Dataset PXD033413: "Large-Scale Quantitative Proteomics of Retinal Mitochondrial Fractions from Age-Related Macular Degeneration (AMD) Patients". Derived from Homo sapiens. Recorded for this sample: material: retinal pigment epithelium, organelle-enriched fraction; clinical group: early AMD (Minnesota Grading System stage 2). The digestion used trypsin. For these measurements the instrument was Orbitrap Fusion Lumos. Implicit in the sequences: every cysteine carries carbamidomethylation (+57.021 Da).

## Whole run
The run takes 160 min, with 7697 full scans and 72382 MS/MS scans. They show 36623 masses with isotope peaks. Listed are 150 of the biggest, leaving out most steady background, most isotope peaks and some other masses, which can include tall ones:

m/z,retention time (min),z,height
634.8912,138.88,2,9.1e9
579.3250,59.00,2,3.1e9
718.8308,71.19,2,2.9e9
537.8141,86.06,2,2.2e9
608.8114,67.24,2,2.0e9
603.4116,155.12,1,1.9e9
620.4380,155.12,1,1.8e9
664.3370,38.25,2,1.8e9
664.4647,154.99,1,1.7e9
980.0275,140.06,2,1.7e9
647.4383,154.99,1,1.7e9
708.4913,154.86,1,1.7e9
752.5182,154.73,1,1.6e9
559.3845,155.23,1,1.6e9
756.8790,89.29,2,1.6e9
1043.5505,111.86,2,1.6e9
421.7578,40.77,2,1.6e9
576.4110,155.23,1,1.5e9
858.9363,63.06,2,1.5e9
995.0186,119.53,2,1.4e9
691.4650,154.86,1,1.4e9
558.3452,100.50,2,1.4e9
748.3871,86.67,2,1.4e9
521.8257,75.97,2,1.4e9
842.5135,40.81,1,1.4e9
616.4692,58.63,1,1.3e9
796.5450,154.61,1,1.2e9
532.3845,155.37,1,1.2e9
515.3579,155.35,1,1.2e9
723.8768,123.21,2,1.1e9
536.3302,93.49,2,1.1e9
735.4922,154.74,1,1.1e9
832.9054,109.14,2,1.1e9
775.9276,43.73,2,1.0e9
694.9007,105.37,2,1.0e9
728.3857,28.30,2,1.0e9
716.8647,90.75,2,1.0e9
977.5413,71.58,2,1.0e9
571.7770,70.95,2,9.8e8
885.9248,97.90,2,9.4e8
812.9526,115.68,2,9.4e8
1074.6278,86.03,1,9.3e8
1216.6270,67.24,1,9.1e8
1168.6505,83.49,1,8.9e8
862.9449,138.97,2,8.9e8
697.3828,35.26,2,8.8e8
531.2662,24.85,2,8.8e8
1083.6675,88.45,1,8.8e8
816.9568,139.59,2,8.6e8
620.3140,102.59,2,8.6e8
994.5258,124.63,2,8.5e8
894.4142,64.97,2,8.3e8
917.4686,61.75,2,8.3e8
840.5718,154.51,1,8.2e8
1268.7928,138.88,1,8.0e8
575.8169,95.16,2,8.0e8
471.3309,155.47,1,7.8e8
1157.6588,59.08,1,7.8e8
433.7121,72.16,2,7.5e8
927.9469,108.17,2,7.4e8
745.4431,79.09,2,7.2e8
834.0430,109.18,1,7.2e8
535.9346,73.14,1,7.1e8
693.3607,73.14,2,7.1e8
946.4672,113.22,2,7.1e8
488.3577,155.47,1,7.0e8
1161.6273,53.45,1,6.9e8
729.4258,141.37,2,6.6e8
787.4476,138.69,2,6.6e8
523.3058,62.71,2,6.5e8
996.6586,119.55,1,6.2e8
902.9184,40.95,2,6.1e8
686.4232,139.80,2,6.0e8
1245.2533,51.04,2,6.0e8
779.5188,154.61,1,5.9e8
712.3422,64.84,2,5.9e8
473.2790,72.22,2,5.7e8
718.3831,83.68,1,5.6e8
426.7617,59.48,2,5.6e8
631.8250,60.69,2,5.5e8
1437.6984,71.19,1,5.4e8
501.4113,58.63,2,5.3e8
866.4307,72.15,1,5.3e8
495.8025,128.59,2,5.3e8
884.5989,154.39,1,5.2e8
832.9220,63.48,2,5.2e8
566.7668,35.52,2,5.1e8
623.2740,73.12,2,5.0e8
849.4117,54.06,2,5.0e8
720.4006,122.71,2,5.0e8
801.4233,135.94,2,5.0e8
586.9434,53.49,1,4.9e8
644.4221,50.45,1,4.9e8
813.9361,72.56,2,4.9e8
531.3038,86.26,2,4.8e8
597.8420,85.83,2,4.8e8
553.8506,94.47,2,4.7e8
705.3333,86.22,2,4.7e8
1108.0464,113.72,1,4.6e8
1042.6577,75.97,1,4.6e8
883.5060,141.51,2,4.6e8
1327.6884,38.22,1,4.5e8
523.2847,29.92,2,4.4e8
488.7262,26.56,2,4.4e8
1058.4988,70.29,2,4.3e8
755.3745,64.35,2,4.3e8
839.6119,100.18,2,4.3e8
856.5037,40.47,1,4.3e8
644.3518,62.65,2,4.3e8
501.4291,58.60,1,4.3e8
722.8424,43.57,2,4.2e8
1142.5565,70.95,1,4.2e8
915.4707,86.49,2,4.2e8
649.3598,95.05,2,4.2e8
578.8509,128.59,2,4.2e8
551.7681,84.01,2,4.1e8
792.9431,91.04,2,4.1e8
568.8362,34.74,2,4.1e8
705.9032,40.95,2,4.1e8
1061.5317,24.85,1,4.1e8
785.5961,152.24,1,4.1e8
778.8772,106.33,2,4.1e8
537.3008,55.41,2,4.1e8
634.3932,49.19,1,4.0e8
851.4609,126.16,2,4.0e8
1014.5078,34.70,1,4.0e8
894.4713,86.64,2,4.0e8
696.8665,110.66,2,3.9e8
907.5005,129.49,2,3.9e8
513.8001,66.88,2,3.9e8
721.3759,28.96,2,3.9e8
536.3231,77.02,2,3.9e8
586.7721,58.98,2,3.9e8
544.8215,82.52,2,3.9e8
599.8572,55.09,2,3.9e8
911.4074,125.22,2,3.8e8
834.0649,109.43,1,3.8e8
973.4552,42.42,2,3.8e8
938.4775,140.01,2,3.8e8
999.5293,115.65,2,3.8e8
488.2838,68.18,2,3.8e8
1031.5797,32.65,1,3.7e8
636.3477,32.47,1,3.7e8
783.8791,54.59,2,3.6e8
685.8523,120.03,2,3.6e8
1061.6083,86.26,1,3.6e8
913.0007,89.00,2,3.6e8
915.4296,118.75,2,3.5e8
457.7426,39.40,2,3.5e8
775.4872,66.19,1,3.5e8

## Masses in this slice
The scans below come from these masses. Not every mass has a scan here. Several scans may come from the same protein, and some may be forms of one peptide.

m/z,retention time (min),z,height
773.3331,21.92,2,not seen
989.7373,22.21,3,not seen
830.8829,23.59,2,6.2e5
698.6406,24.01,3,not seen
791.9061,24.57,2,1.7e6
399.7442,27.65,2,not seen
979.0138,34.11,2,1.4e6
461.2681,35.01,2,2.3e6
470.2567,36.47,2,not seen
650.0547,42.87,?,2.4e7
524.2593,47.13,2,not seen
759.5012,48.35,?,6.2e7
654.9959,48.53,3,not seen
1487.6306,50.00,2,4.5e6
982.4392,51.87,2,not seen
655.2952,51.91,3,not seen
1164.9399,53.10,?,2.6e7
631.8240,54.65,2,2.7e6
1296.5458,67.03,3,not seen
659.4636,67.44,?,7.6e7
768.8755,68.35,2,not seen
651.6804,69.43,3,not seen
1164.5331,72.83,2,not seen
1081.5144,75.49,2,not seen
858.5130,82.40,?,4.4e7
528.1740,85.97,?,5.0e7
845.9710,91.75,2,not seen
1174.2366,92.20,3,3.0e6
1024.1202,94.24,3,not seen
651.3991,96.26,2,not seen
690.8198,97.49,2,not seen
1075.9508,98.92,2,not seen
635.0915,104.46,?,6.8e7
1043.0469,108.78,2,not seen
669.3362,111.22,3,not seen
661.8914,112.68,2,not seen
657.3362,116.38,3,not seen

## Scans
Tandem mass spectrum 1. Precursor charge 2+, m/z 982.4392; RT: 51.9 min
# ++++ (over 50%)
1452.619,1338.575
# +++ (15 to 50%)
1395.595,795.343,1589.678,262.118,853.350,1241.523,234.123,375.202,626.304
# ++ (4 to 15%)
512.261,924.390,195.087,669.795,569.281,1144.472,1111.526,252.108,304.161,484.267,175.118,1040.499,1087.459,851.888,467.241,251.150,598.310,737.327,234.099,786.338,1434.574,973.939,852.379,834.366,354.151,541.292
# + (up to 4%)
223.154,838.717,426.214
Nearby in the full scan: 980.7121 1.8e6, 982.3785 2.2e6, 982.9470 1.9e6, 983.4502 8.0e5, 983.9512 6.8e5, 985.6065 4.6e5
Interpreted peaks: y1 at 175.118 | HG internal at 195.087 | IH-CO internal at 223.154 | a2 at 234.123 | IH internal at 251.150 | HGG internal at 252.108 | b2 at 262.118 | y2 at 304.161 | b3 at 375.202 | a4 at 484.267 | b4 at 512.261 | b5 at 569.281 | a6 at 598.310 | b6 at 626.304 | y11^2 at 669.795 | y14-H2O^2 at 786.338 | y14^2 at 795.343 | y15^2 at 851.888 | y6 at 853.350 | y7 at 924.390 | b10 at 1040.499 | y8 at 1087.459 | b11 at 1111.526 | y9 at 1144.472 | y10 at 1241.523 | y11 at 1338.575 | y12 at 1395.595 | y13 at 1452.619 | y14 at 1589.678
Peptide candidates:
- NFIHGGPPGYAPYCEER: 0.99

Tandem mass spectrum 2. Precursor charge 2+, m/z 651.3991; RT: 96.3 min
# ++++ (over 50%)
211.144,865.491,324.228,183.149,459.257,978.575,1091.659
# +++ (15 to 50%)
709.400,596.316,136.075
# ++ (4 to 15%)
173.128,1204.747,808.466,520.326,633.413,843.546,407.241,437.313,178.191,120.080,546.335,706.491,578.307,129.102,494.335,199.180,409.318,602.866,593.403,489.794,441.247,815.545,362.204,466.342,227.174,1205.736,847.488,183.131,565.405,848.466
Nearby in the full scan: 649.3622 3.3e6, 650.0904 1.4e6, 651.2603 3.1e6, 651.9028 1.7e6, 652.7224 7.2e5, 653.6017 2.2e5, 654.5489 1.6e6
Interpreted peaks: no ion series assigned
Peptide candidates: unknown

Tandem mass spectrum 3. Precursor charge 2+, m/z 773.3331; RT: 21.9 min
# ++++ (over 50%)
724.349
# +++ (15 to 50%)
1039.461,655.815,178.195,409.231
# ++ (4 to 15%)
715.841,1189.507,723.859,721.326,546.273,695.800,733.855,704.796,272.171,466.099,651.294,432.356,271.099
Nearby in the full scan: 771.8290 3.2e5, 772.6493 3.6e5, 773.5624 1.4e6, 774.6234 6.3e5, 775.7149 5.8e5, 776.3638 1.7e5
Interpreted peaks: y2 at 272.171
Peptide candidates:
- MSAFDM[Oxidation]SHGFFPR: 0.40
- M[Oxidation]SAFDMSHGFFPR: 0.20
The doubt is over which residue is modified.

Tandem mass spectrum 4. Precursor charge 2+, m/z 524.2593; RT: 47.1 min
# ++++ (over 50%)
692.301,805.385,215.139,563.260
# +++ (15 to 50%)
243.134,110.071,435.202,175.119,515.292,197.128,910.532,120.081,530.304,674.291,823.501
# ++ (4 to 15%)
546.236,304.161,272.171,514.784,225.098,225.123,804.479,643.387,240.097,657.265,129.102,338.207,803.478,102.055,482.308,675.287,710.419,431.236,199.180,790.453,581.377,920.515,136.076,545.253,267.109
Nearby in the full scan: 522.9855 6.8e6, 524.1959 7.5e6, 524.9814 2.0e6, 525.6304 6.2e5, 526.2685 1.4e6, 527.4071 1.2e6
Interpreted peaks: a1 at 102.055 | y1 at 175.119 | a2 at 215.139 | b2-H2O at 225.123 | b2 at 243.134 | y2 at 304.161 | b3-H2O at 338.207 | y3 at 435.202 | y4-H2O at 545.253 | y4-NH3 at 546.236 | y4 at 563.260 | y5-H2O at 674.291 | y5 at 692.301 | y6 at 805.385
Peptide candidates:
- ELLEQMER: 0.99

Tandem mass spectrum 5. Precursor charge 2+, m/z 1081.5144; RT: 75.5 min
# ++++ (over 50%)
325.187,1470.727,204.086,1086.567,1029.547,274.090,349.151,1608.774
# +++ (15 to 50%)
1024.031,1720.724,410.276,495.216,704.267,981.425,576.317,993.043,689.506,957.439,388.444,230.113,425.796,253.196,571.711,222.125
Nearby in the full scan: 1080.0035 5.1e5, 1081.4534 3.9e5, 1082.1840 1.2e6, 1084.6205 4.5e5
Interpreted peaks: no ion series assigned
Peptide candidates: unassigned

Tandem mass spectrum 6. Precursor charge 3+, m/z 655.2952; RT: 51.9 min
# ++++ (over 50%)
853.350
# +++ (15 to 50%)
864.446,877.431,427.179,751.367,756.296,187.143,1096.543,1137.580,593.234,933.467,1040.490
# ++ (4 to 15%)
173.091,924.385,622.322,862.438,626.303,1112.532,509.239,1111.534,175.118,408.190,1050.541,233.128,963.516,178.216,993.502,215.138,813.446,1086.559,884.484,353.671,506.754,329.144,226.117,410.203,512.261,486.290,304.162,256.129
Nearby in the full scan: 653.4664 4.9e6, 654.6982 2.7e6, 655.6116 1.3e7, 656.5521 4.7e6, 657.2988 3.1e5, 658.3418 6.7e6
The same neutral mass as scan 1, at another charge and at about the same time. Shared peaks include that scan's b4, b6, b10, b11, y1, y2, y6 and y7.
Interpreted peaks: y1 at 175.118 | y2 at 304.162 | b7-NH3^2 at 353.671 | y6^2 at 427.179 | b4 at 512.261 | y4 at 593.234 | b6 at 626.303 | y5 at 756.296 | y6 at 853.350 | b9 at 877.431 | y7 at 924.385 | b10 at 1040.490 | b11 at 1111.534 | b11 iso1 at 1112.532
Peptide candidates:
- NFIHGGPPGYAPYCEER: 0.99
Apparently also in the isolation window: TASSVIELTCTK (2+, m/z 655.34): b2 at 173.091 | y3 at 408.190 | y4 at 509.239 | y5 at 622.322 | y6 at 751.367 | y7 at 864.446 | y8 at 963.516 | y10 at 1137.580

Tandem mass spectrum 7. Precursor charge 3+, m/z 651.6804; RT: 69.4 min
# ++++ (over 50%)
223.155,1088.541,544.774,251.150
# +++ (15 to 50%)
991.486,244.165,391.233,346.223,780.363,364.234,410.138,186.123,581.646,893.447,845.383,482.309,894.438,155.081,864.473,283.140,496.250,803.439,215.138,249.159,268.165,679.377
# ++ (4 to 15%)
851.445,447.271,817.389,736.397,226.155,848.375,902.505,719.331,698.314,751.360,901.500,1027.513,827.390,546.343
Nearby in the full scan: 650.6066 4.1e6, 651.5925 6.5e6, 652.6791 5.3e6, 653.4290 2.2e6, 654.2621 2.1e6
Interpreted peaks: GK internal at 186.123 | IT internal at 215.138 | a2 at 223.155 | y2-H2O at 226.155 | y2 at 244.165 | b2 at 251.150 | b3-H2O at 346.223 | b3 at 364.234 | y3 at 391.233 | b4-H2O at 447.271 | y8^2 at 496.250 | y9^2 at 544.774 | b5-H2O at 546.343 | b6 at 679.377 | PPTWSE internal at 698.314 | b7 at 736.397 | y15^2 at 851.445 | y7 at 894.438 | y8 at 991.486 | y9 at 1088.541
Peptide candidates:
- HIITVDGKPPTWSEFPK at M+1: 0.90

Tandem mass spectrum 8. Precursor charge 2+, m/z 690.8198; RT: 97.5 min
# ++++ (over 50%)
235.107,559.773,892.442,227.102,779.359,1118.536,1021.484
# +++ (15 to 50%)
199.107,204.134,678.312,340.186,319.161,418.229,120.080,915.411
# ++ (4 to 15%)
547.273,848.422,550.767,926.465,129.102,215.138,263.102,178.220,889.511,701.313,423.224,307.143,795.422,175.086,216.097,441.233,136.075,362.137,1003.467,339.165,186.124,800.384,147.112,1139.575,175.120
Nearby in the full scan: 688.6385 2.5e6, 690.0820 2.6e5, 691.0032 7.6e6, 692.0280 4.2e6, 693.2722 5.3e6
Interpreted peaks: immonium F at 120.080 | y1-H2O at 129.102 | y1 at 147.112 | y2-H2O at 186.124 | PE-CO internal at 199.107 | y2 at 204.134 | LT internal at 215.138 | PE internal at 227.102 | a2 at 235.107 | b2 at 263.102 | y3 at 319.161 | PEL internal at 340.186 | TME internal at 362.137 | y4 at 418.229 | PELT internal at 441.233 | y5 at 547.273 | y10-H2O^2 at 550.767 | y10^2 at 559.773 | y6 at 678.312 | PELTME internal at 701.313 | y7 at 779.359 | y8 at 892.442 | y9-H2O at 1003.467 | y9 at 1021.484 | y10 at 1118.536
Peptide candidates:
- DFPELTMEVDGK: 0.99

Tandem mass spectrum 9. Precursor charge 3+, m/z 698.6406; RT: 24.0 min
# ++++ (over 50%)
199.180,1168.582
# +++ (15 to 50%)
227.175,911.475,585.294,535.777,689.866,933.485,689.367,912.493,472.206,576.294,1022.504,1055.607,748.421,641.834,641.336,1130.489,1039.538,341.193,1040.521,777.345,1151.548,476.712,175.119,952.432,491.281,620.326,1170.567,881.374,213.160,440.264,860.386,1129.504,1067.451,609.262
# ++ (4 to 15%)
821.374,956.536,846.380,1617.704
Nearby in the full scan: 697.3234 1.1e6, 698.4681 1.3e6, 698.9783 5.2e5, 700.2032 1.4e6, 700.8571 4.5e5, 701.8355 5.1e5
Interpreted peaks: y1 at 175.119 | y3 at 472.206 | y8^2 at 476.712 | y4 at 609.262 | y14^2 at 777.345 | y7 at 881.374 | y8 at 952.432 | y9 at 1067.451
Peptide candidates:
- LCQHGGLCVDAGNTHHCR at M+2: 0.90

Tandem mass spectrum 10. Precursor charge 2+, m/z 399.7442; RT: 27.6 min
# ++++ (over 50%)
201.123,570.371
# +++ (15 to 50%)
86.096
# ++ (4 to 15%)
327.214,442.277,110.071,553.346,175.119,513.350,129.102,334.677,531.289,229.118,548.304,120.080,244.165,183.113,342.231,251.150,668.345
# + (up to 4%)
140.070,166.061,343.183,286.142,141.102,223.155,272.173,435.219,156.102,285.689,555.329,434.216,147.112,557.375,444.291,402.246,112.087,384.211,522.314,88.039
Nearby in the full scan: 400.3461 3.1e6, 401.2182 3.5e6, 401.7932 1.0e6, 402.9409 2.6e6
Interpreted peaks: immonium L/I at 86.096 | a1 at 88.039 | immonium R-NH3 at 112.087 | y1-H2O at 129.102 | y1 at 147.112 | a2 at 201.123 | b2 at 229.118 | y2 at 244.165 | y5^2 at 285.689 | b3 at 286.142 | GLR internal at 327.214 | y6^2 at 342.231 | y4 at 513.350 | y5-NH3 at 553.346 | b5 at 555.329 | y5 at 570.371
Peptide candidates:
- DLGLRPK: 0.98

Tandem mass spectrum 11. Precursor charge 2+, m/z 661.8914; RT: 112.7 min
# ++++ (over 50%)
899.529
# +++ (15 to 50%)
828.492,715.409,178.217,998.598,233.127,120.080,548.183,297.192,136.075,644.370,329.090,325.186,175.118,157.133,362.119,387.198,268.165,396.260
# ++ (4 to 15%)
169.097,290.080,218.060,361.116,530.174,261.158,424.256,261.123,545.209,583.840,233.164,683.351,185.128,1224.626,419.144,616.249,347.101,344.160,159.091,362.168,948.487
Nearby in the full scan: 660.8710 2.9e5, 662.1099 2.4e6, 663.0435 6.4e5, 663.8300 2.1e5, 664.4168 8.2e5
Interpreted peaks: y1 at 175.118 | PAV internal at 268.165 | a4 at 297.192 | b4 at 325.186 | a5 at 396.260 | b5 at 424.256 | y6 at 644.370 | y7 at 715.409 | y8 at 828.492 | y9 at 899.529 | y10 at 998.598
Peptide candidates:
- VGPAVALAVEALGR: 0.99

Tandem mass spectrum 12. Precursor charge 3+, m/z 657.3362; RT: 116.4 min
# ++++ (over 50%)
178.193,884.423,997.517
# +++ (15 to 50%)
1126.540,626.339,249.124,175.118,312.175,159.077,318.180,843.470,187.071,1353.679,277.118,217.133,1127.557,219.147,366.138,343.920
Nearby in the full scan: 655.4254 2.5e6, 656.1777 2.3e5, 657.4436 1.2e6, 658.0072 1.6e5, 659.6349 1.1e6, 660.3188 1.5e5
Interpreted peaks: a2 at 159.077 | y1 at 175.118 | b2 at 187.071 | y2 at 312.175 | GIF internal at 318.180 | y6 at 626.339 | y8 at 884.423 | y9 at 997.517 | y10 at 1126.540 | y12 at 1353.679
Peptide candidates:
- GELGIFVQEIQ[Deamidated]EGSVAHR: 0.90

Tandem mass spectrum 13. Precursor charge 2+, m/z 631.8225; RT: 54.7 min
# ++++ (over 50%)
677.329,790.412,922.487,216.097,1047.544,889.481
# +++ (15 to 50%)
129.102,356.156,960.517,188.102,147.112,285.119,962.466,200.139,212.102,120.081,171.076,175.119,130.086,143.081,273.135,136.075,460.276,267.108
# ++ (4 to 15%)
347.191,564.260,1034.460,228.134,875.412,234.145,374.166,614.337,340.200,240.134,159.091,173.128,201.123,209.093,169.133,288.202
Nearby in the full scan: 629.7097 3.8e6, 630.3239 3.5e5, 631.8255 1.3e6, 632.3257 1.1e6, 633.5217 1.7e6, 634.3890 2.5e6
Interpreted peaks: y1-H2O at 129.102 | y1-NH3 at 130.086 | y1 at 147.112 | a2 at 188.102 | b2 at 216.097 | b3-H2O at 285.119 | y3 at 347.191 | b4-H2O at 356.156 | b4 at 374.166 | y4 at 460.276 | y6 at 677.329 | y7 at 790.412 | y8 at 889.481 | y9 at 960.517 | y10 at 1047.544
Peptide candidates:
- NTSAVLGCLAEK: 0.99

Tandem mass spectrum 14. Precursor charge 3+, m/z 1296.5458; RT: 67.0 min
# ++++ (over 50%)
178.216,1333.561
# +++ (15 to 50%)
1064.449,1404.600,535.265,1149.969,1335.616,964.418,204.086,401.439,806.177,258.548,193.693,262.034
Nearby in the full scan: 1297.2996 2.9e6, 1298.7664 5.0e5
Interpreted peaks: y4 at 535.265 | b8 at 964.418 | y9 at 1064.449 | b20^2 at 1149.969 | y12 at 1333.561 | b11 at 1335.616 | y13 at 1404.600
Peptide candidates:
- KVDVDEYDENKFVDEEDGGDGQAGPDEGEVDSCLR: 0.60

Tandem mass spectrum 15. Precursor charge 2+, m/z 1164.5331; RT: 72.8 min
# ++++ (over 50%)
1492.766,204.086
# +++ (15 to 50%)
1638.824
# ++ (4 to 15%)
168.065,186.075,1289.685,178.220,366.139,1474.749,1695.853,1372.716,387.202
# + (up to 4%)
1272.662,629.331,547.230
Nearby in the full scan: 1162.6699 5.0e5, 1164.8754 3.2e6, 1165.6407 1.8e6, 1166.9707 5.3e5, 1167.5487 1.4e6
Interpreted peaks: HexNAc-2H2O oxonium at 168.065 | HexNAc-H2O oxonium at 186.075 | HexNAc oxonium at 204.086 | HexHexNAc oxonium at 366.139 | b3 at 387.202 | b5 at 629.331 | Y0 at 1289.685 | Y1 at 1492.766 | Y1+Fuc at 1638.824 | Y2 at 1695.853
Peptide candidates:
- LCLELAN[Glycan:HexNAc2Hex3Fuc1]TSIR: 0.90

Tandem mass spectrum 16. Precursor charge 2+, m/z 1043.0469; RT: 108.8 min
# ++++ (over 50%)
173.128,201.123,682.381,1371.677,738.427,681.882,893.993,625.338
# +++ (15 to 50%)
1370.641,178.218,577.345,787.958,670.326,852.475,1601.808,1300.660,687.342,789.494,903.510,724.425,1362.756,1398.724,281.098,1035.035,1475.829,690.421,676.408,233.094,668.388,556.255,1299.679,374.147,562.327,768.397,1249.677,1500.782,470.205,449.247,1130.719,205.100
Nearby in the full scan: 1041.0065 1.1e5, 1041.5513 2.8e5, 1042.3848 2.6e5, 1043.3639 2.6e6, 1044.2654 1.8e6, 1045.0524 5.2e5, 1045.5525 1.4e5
Interpreted peaks: a2 at 173.128 | b2 at 201.123 | TM-CO internal at 205.100 | TM internal at 233.094 | y2 at 281.098 | MNGA internal at 374.147 | b9-NH3^2 at 449.247 | b6-H2O at 556.255 | b12^2 at 625.338 | b7-NH3 at 670.326 | b13^2 at 681.882 | b13^2 iso1 at 682.381 | b7 at 687.342 | b14^2 at 738.427 | b8-H2O at 768.397 | b15^2 at 787.958 | b16^2 at 852.475 | b17-H2O^2 at 893.993 | b12 at 1249.677 | y11 at 1299.679 | b13 at 1362.756 | y12 at 1398.724 | b14 at 1475.829
Peptide candidates:
- TVMNGALVKPTHIIVETMM: 0.99

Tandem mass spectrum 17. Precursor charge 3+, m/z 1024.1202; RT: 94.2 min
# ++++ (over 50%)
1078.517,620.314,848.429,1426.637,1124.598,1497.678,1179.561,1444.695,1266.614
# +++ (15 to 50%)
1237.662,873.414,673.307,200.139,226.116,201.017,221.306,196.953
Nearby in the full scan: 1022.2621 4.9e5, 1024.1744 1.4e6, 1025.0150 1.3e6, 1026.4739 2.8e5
Interpreted peaks: a2 at 200.139 | y5 at 620.314 | y7 at 848.429 | y9 at 1078.517 | y10 at 1179.561 | y11 at 1266.614 | y12 at 1426.637 | y13 at 1497.678
Peptide candidates:
- NIIEATHMYDNAAEACSTTEEVFNSPR: 0.90

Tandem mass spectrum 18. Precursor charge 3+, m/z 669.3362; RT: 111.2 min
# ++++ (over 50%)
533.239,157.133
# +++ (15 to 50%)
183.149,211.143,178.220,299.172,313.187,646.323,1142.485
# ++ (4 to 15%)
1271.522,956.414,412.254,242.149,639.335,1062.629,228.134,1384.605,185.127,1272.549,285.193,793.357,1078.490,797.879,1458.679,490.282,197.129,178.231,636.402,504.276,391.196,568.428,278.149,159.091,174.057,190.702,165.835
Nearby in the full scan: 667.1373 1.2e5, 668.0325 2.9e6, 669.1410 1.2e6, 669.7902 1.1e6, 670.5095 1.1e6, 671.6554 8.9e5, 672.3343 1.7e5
Interpreted peaks: a2 at 157.133 | PL-CO internal at 183.149 | b2 at 185.127 | VP internal at 197.129 | PL internal at 211.143 | GAV internal at 228.134 | b3 at 242.149 | a4 at 285.193 | b4 at 313.187 | b5 at 412.254 | y4 at 533.239 | PLIQ[Deamidated]GE internal at 639.335 | y5 at 646.323 | y6 at 793.357 | y13^2 at 797.879 | y7 at 956.414 | y9-CH4SO at 1078.490 | y9 at 1142.485 | y10 at 1271.522 | y11 at 1384.605
Peptide candidates:
- AIGAVPLIQ[Deamidated]GEYM[Oxidation]IPCEK: 0.99

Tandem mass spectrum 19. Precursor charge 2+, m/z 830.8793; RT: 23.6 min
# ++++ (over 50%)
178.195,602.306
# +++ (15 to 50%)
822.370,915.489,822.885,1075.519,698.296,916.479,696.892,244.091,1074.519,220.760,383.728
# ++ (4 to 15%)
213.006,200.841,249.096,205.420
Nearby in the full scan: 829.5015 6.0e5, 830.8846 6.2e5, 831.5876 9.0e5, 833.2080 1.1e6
Interpreted peaks: b2 at 244.091 | y5 at 602.306 | precursor-NH3^2 at 822.370 | y8 at 915.489 | y9 at 1075.519
Peptide candidates:
- QDVNECGQKPGLCR: 0.90

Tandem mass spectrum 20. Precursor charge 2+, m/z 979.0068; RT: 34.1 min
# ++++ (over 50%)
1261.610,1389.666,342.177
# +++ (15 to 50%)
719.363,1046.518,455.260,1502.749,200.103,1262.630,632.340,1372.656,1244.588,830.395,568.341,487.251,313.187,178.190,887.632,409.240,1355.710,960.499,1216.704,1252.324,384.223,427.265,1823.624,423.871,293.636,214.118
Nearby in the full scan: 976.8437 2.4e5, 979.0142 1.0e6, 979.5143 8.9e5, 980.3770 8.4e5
Interpreted peaks: AQ internal at 200.103 | b3 at 214.118 | AQL internal at 313.187 | b4 at 342.177 | AAQL internal at 384.223 | a5 at 427.265 | b5 at 455.260 | y4-NH3 at 487.251 | b6 at 568.341 | y6 at 632.340 | y7 at 719.363 | y8-NH3 at 830.395 | y10 at 1046.518 | y12-NH3 at 1244.588 | y12 at 1261.610 | y13-NH3 at 1372.656 | y13 at 1389.666 | y14 at 1502.749
Peptide candidates:
- AAAQLLQSQAQQSGAQQTK: 0.90

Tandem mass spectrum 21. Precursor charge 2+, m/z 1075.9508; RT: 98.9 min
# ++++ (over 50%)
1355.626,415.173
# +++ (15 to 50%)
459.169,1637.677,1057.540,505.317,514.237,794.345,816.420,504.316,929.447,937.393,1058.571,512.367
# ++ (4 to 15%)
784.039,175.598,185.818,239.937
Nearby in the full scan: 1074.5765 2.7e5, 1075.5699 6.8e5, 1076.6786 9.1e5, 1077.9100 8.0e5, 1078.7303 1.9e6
Interpreted peaks: b3 at 415.173 | b4 at 514.237 | y7 at 794.345 | y15^2 at 937.393 | y13 at 1637.677
Peptide candidates:
- NYHVFYCMLEGMSEDQK: 0.90

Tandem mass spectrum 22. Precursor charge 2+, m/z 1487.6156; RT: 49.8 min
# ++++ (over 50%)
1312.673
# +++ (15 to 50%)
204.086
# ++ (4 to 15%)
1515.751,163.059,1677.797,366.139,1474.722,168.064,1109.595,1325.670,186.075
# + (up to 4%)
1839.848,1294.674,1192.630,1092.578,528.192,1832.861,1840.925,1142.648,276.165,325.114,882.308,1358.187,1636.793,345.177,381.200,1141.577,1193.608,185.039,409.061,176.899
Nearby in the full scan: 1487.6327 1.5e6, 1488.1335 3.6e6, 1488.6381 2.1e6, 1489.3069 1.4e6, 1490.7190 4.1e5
Interpreted peaks: HexNAc-2H2O oxonium at 168.064 | HexNAc-H2O oxonium at 186.075 | HexNAc oxonium at 204.086 | y2 at 276.165 | b4 at 345.177 | HexHexNAc oxonium at 366.139 | Hex2HexNAc oxonium at 528.192 | Y0 at 1109.595 | Y1 at 1312.673 | Y2 at 1515.751 | Y3 at 1677.797 | Y4 at 1839.848
Peptide candidates:
- GSLSYLN[Glycan:HexNAc2Hex9]VTR: 0.90

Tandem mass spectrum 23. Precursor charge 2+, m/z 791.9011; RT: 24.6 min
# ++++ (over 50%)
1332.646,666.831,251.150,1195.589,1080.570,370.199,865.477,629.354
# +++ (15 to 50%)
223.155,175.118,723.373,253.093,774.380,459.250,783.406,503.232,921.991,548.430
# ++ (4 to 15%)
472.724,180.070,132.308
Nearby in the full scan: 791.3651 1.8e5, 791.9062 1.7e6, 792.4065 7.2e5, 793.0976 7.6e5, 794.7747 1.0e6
Interpreted peaks: y1 at 175.118 | a2 at 223.155 | b2 at 251.150 | HD internal at 253.093 | b3-H2O at 370.199 | y3 at 459.250 | b4 at 503.232 | y5 at 629.354 | y11^2 at 666.831 | y12^2 at 723.373 | y7 at 865.477 | y9 at 1080.570 | y10 at 1195.589 | y11 at 1332.646
Peptide candidates:
- HLHDSQHVAVFHR: 0.99

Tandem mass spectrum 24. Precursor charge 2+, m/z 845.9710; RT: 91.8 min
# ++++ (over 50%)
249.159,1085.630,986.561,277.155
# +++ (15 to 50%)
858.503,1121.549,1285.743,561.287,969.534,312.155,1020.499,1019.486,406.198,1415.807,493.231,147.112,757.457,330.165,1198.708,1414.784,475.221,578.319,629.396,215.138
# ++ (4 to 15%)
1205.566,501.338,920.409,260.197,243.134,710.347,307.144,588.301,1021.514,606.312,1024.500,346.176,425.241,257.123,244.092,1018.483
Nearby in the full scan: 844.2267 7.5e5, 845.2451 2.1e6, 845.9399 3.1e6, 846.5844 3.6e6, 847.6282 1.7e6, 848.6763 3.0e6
Interpreted peaks: y1 at 147.112 | LE-CO internal at 215.138 | LE internal at 243.134 | a2 at 249.159 | QQ internal at 257.123 | y2 at 260.197 | b2 at 277.155 | LES-H2O internal at 312.155 | LES internal at 330.165 | b3 at 406.198 | b4-H2O at 475.221 | b4 at 493.231 | y4 at 501.338 | a5 at 578.319 | b5-H2O at 588.301 | b5 at 606.312 | y5 at 629.396 | y6 at 757.457 | y7 at 858.503 | y8-NH3 at 969.534 | y8 at 986.561 | y9 at 1085.630 | y10 at 1198.708 | y11 at 1285.743 | y12 at 1414.784
Peptide candidates:
- YLESLVQTQQQLIK: 0.99

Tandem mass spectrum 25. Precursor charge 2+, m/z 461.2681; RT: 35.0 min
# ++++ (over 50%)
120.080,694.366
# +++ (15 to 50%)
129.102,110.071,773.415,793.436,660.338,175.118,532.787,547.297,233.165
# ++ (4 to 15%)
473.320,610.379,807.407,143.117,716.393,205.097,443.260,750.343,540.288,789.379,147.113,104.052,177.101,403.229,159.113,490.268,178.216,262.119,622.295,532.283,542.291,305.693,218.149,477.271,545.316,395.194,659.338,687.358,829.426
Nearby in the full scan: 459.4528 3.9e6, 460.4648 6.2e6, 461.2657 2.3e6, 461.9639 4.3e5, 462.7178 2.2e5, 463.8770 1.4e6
Interpreted peaks: immonium F at 120.080 | y1 at 175.118 | y5 at 547.297 | y6 at 694.366 | y7 at 793.436
Peptide candidates:
- KVFGPAFR: 0.99

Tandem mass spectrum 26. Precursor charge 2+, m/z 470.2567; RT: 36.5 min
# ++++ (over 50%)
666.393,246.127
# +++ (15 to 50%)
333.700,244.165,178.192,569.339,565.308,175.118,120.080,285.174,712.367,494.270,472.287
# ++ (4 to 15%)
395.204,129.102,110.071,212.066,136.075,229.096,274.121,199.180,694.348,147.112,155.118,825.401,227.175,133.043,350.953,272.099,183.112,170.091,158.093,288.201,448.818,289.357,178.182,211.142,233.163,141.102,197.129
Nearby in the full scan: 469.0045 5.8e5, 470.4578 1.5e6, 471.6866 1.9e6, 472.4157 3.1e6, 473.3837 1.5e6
Interpreted peaks: a1 at 133.043 | y1-NH3 at 158.093 | y1 at 175.118 | LP internal at 211.142 | a2 at 246.127 | b2 at 274.121 | y5^2 at 285.174 | y2 at 288.201 | y6^2 at 333.700 | y4 at 472.287 | y5 at 569.339 | y6 at 666.393
Peptide candidates:
- CLPPPSIR: 0.99

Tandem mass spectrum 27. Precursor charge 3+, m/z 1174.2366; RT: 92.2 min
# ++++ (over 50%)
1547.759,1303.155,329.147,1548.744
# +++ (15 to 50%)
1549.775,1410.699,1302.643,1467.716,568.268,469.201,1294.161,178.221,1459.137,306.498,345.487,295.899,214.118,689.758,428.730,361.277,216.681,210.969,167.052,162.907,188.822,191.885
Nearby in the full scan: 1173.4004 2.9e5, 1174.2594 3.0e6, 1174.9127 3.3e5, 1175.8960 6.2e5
Interpreted peaks: no ion series assigned
Peptide candidates: no confident match

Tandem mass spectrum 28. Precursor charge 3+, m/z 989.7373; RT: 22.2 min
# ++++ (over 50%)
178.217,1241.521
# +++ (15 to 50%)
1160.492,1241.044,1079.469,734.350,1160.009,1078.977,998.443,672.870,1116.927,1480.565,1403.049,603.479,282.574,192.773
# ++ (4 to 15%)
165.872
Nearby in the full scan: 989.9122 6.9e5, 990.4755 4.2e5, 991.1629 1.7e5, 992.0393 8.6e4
Interpreted peaks: no ion series assigned
Peptide candidates: no peptide assigned

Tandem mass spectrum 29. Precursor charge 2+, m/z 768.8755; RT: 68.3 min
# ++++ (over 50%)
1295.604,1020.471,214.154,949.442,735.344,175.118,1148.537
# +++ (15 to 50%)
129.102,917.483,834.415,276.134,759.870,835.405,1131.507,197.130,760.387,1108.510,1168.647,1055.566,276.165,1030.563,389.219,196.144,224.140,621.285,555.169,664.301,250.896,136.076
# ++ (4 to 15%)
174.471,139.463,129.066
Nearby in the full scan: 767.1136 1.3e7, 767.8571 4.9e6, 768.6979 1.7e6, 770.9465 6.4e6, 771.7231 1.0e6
Interpreted peaks: GA internal at 129.066 | y1 at 175.118 | a2 at 214.154 | b2-H2O at 224.140 | FQ internal at 276.134 | y2 at 276.165 | b3 at 389.219 | y6 at 664.301 | y7 at 735.344 | precursor-H2O^2 at 759.870 | y8 at 834.415 | y9 at 949.442 | y10 at 1020.471 | y11-NH3 at 1131.507 | y11 at 1148.537 | y12 at 1295.604
Peptide candidates:
- QIFQADVAMGAETR: 0.99

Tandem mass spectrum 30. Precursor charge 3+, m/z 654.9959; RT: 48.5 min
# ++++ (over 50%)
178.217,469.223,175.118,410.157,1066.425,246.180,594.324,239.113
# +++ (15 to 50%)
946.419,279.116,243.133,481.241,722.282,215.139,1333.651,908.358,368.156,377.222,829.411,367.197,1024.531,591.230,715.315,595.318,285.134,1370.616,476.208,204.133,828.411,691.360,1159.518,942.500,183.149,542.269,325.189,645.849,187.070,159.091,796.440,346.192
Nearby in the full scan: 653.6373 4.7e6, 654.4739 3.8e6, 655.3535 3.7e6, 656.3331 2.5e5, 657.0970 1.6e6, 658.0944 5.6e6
Interpreted peaks: y1 at 175.118 | b2 at 239.113 | PIN internal at 325.189 | b6^2 at 346.192 | b3 at 368.156 | b4 at 481.241 | b5 at 594.324 | y7 at 946.419 | y9 at 1159.518
Peptide candidates:
- THEIIPINVNNNYEHR: 0.99

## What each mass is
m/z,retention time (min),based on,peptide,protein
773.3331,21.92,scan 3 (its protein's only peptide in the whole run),MSAFDM[Oxidation]SHGFFPR (only a guess),"ZNF562, if the peptide is right (rests on one peptide)"
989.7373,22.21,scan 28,unlabelled,-
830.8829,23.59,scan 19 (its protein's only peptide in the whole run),QDVNECGQKPGLCR,NOTCH1 (rests on one peptide)
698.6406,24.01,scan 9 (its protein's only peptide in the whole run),LCQHGGLCVDAGNTHHCR at M+2,NOTCH1 (rests on one peptide)
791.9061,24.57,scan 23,HLHDSQHVAVFHR,CPT1C
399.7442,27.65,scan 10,DLGLRPK,CPQ
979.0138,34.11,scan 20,AAAQLLQSQAQQSGAQQTK,SEPTIN11
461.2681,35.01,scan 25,KVFGPAFR,TLR3
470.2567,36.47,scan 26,CLPPPSIR,SPTLC1
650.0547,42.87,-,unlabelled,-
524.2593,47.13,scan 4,ELLEQMER,MYO7A
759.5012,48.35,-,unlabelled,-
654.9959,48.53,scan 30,THEIIPINVNNNYEHR,SPRY1
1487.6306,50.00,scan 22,GSLSYLN[Glycan:HexNAc2Hex9]VTR,CTSD
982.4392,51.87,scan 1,NFIHGGPPGYAPYCEER,MYO7A
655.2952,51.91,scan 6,NFIHGGPPGYAPYCEER,MYO7A
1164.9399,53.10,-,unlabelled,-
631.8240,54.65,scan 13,NTSAVLGCLAEK,RSPRY1
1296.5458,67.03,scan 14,KVDVDEYDENKFVDEEDGGDGQAGPDEGEVDSCLR (uncertain),"ARPC5, if the peptide is right"
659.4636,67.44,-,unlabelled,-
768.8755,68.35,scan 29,QIFQADVAMGAETR,MYO7A
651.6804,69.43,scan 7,HIITVDGKPPTWSEFPK at M+1,ACSL3
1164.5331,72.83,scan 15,LCLELAN[Glycan:HexNAc2Hex3Fuc1]TSIR,TLR3
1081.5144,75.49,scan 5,unlabelled,-
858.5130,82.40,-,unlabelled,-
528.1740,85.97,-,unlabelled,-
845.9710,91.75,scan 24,YLESLVQTQQQLIK,SNX2
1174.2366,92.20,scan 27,unlabelled,-
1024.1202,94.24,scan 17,NIIEATHMYDNAAEACSTTEEVFNSPR,ARHGAP35
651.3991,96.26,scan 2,unlabelled,-
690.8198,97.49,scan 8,DFPELTMEVDGK,ATP6V1A
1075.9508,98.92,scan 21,NYHVFYCMLEGMSEDQK,MYO7A
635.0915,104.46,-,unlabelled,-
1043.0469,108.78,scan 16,TVMNGALVKPTHIIVETMM,SLC6A6
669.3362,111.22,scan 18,AIGAVPLIQ[Deamidated]GEYM[Oxidation]IPCEK,CTSD
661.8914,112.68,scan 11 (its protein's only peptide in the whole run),VGPAVALAVEALGR,NPR2 (rests on one peptide)
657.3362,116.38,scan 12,GELGIFVQEIQ[Deamidated]EGSVAHR,MPDZ

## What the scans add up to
- Scans 1, 4, 6, 21 and 29: 4 peptides of Unconventional myosin-VIIa (MYO7A, Q13402). These scans cover residues 251-267, 591-604, 924-931 and 1214-1230 of its 2215 residues.
- Scans 9 and 19: 2 peptides of Neurogenic locus notch homolog protein 1 (NOTCH1, P46531). These scans cover residues 177-190 and 1115-1132 of its 2555 residues.
- Scans 15 and 25: 2 peptides of Toll-like receptor 3 (TLR3, O15455). These scans cover residues 241-251 and 628-635 of its 904 residues.
- Scans 18 and 22: 2 peptides of Cathepsin D (CTSD, P07339). These scans cover residues 257-266 and 314-331 of its 412 residues.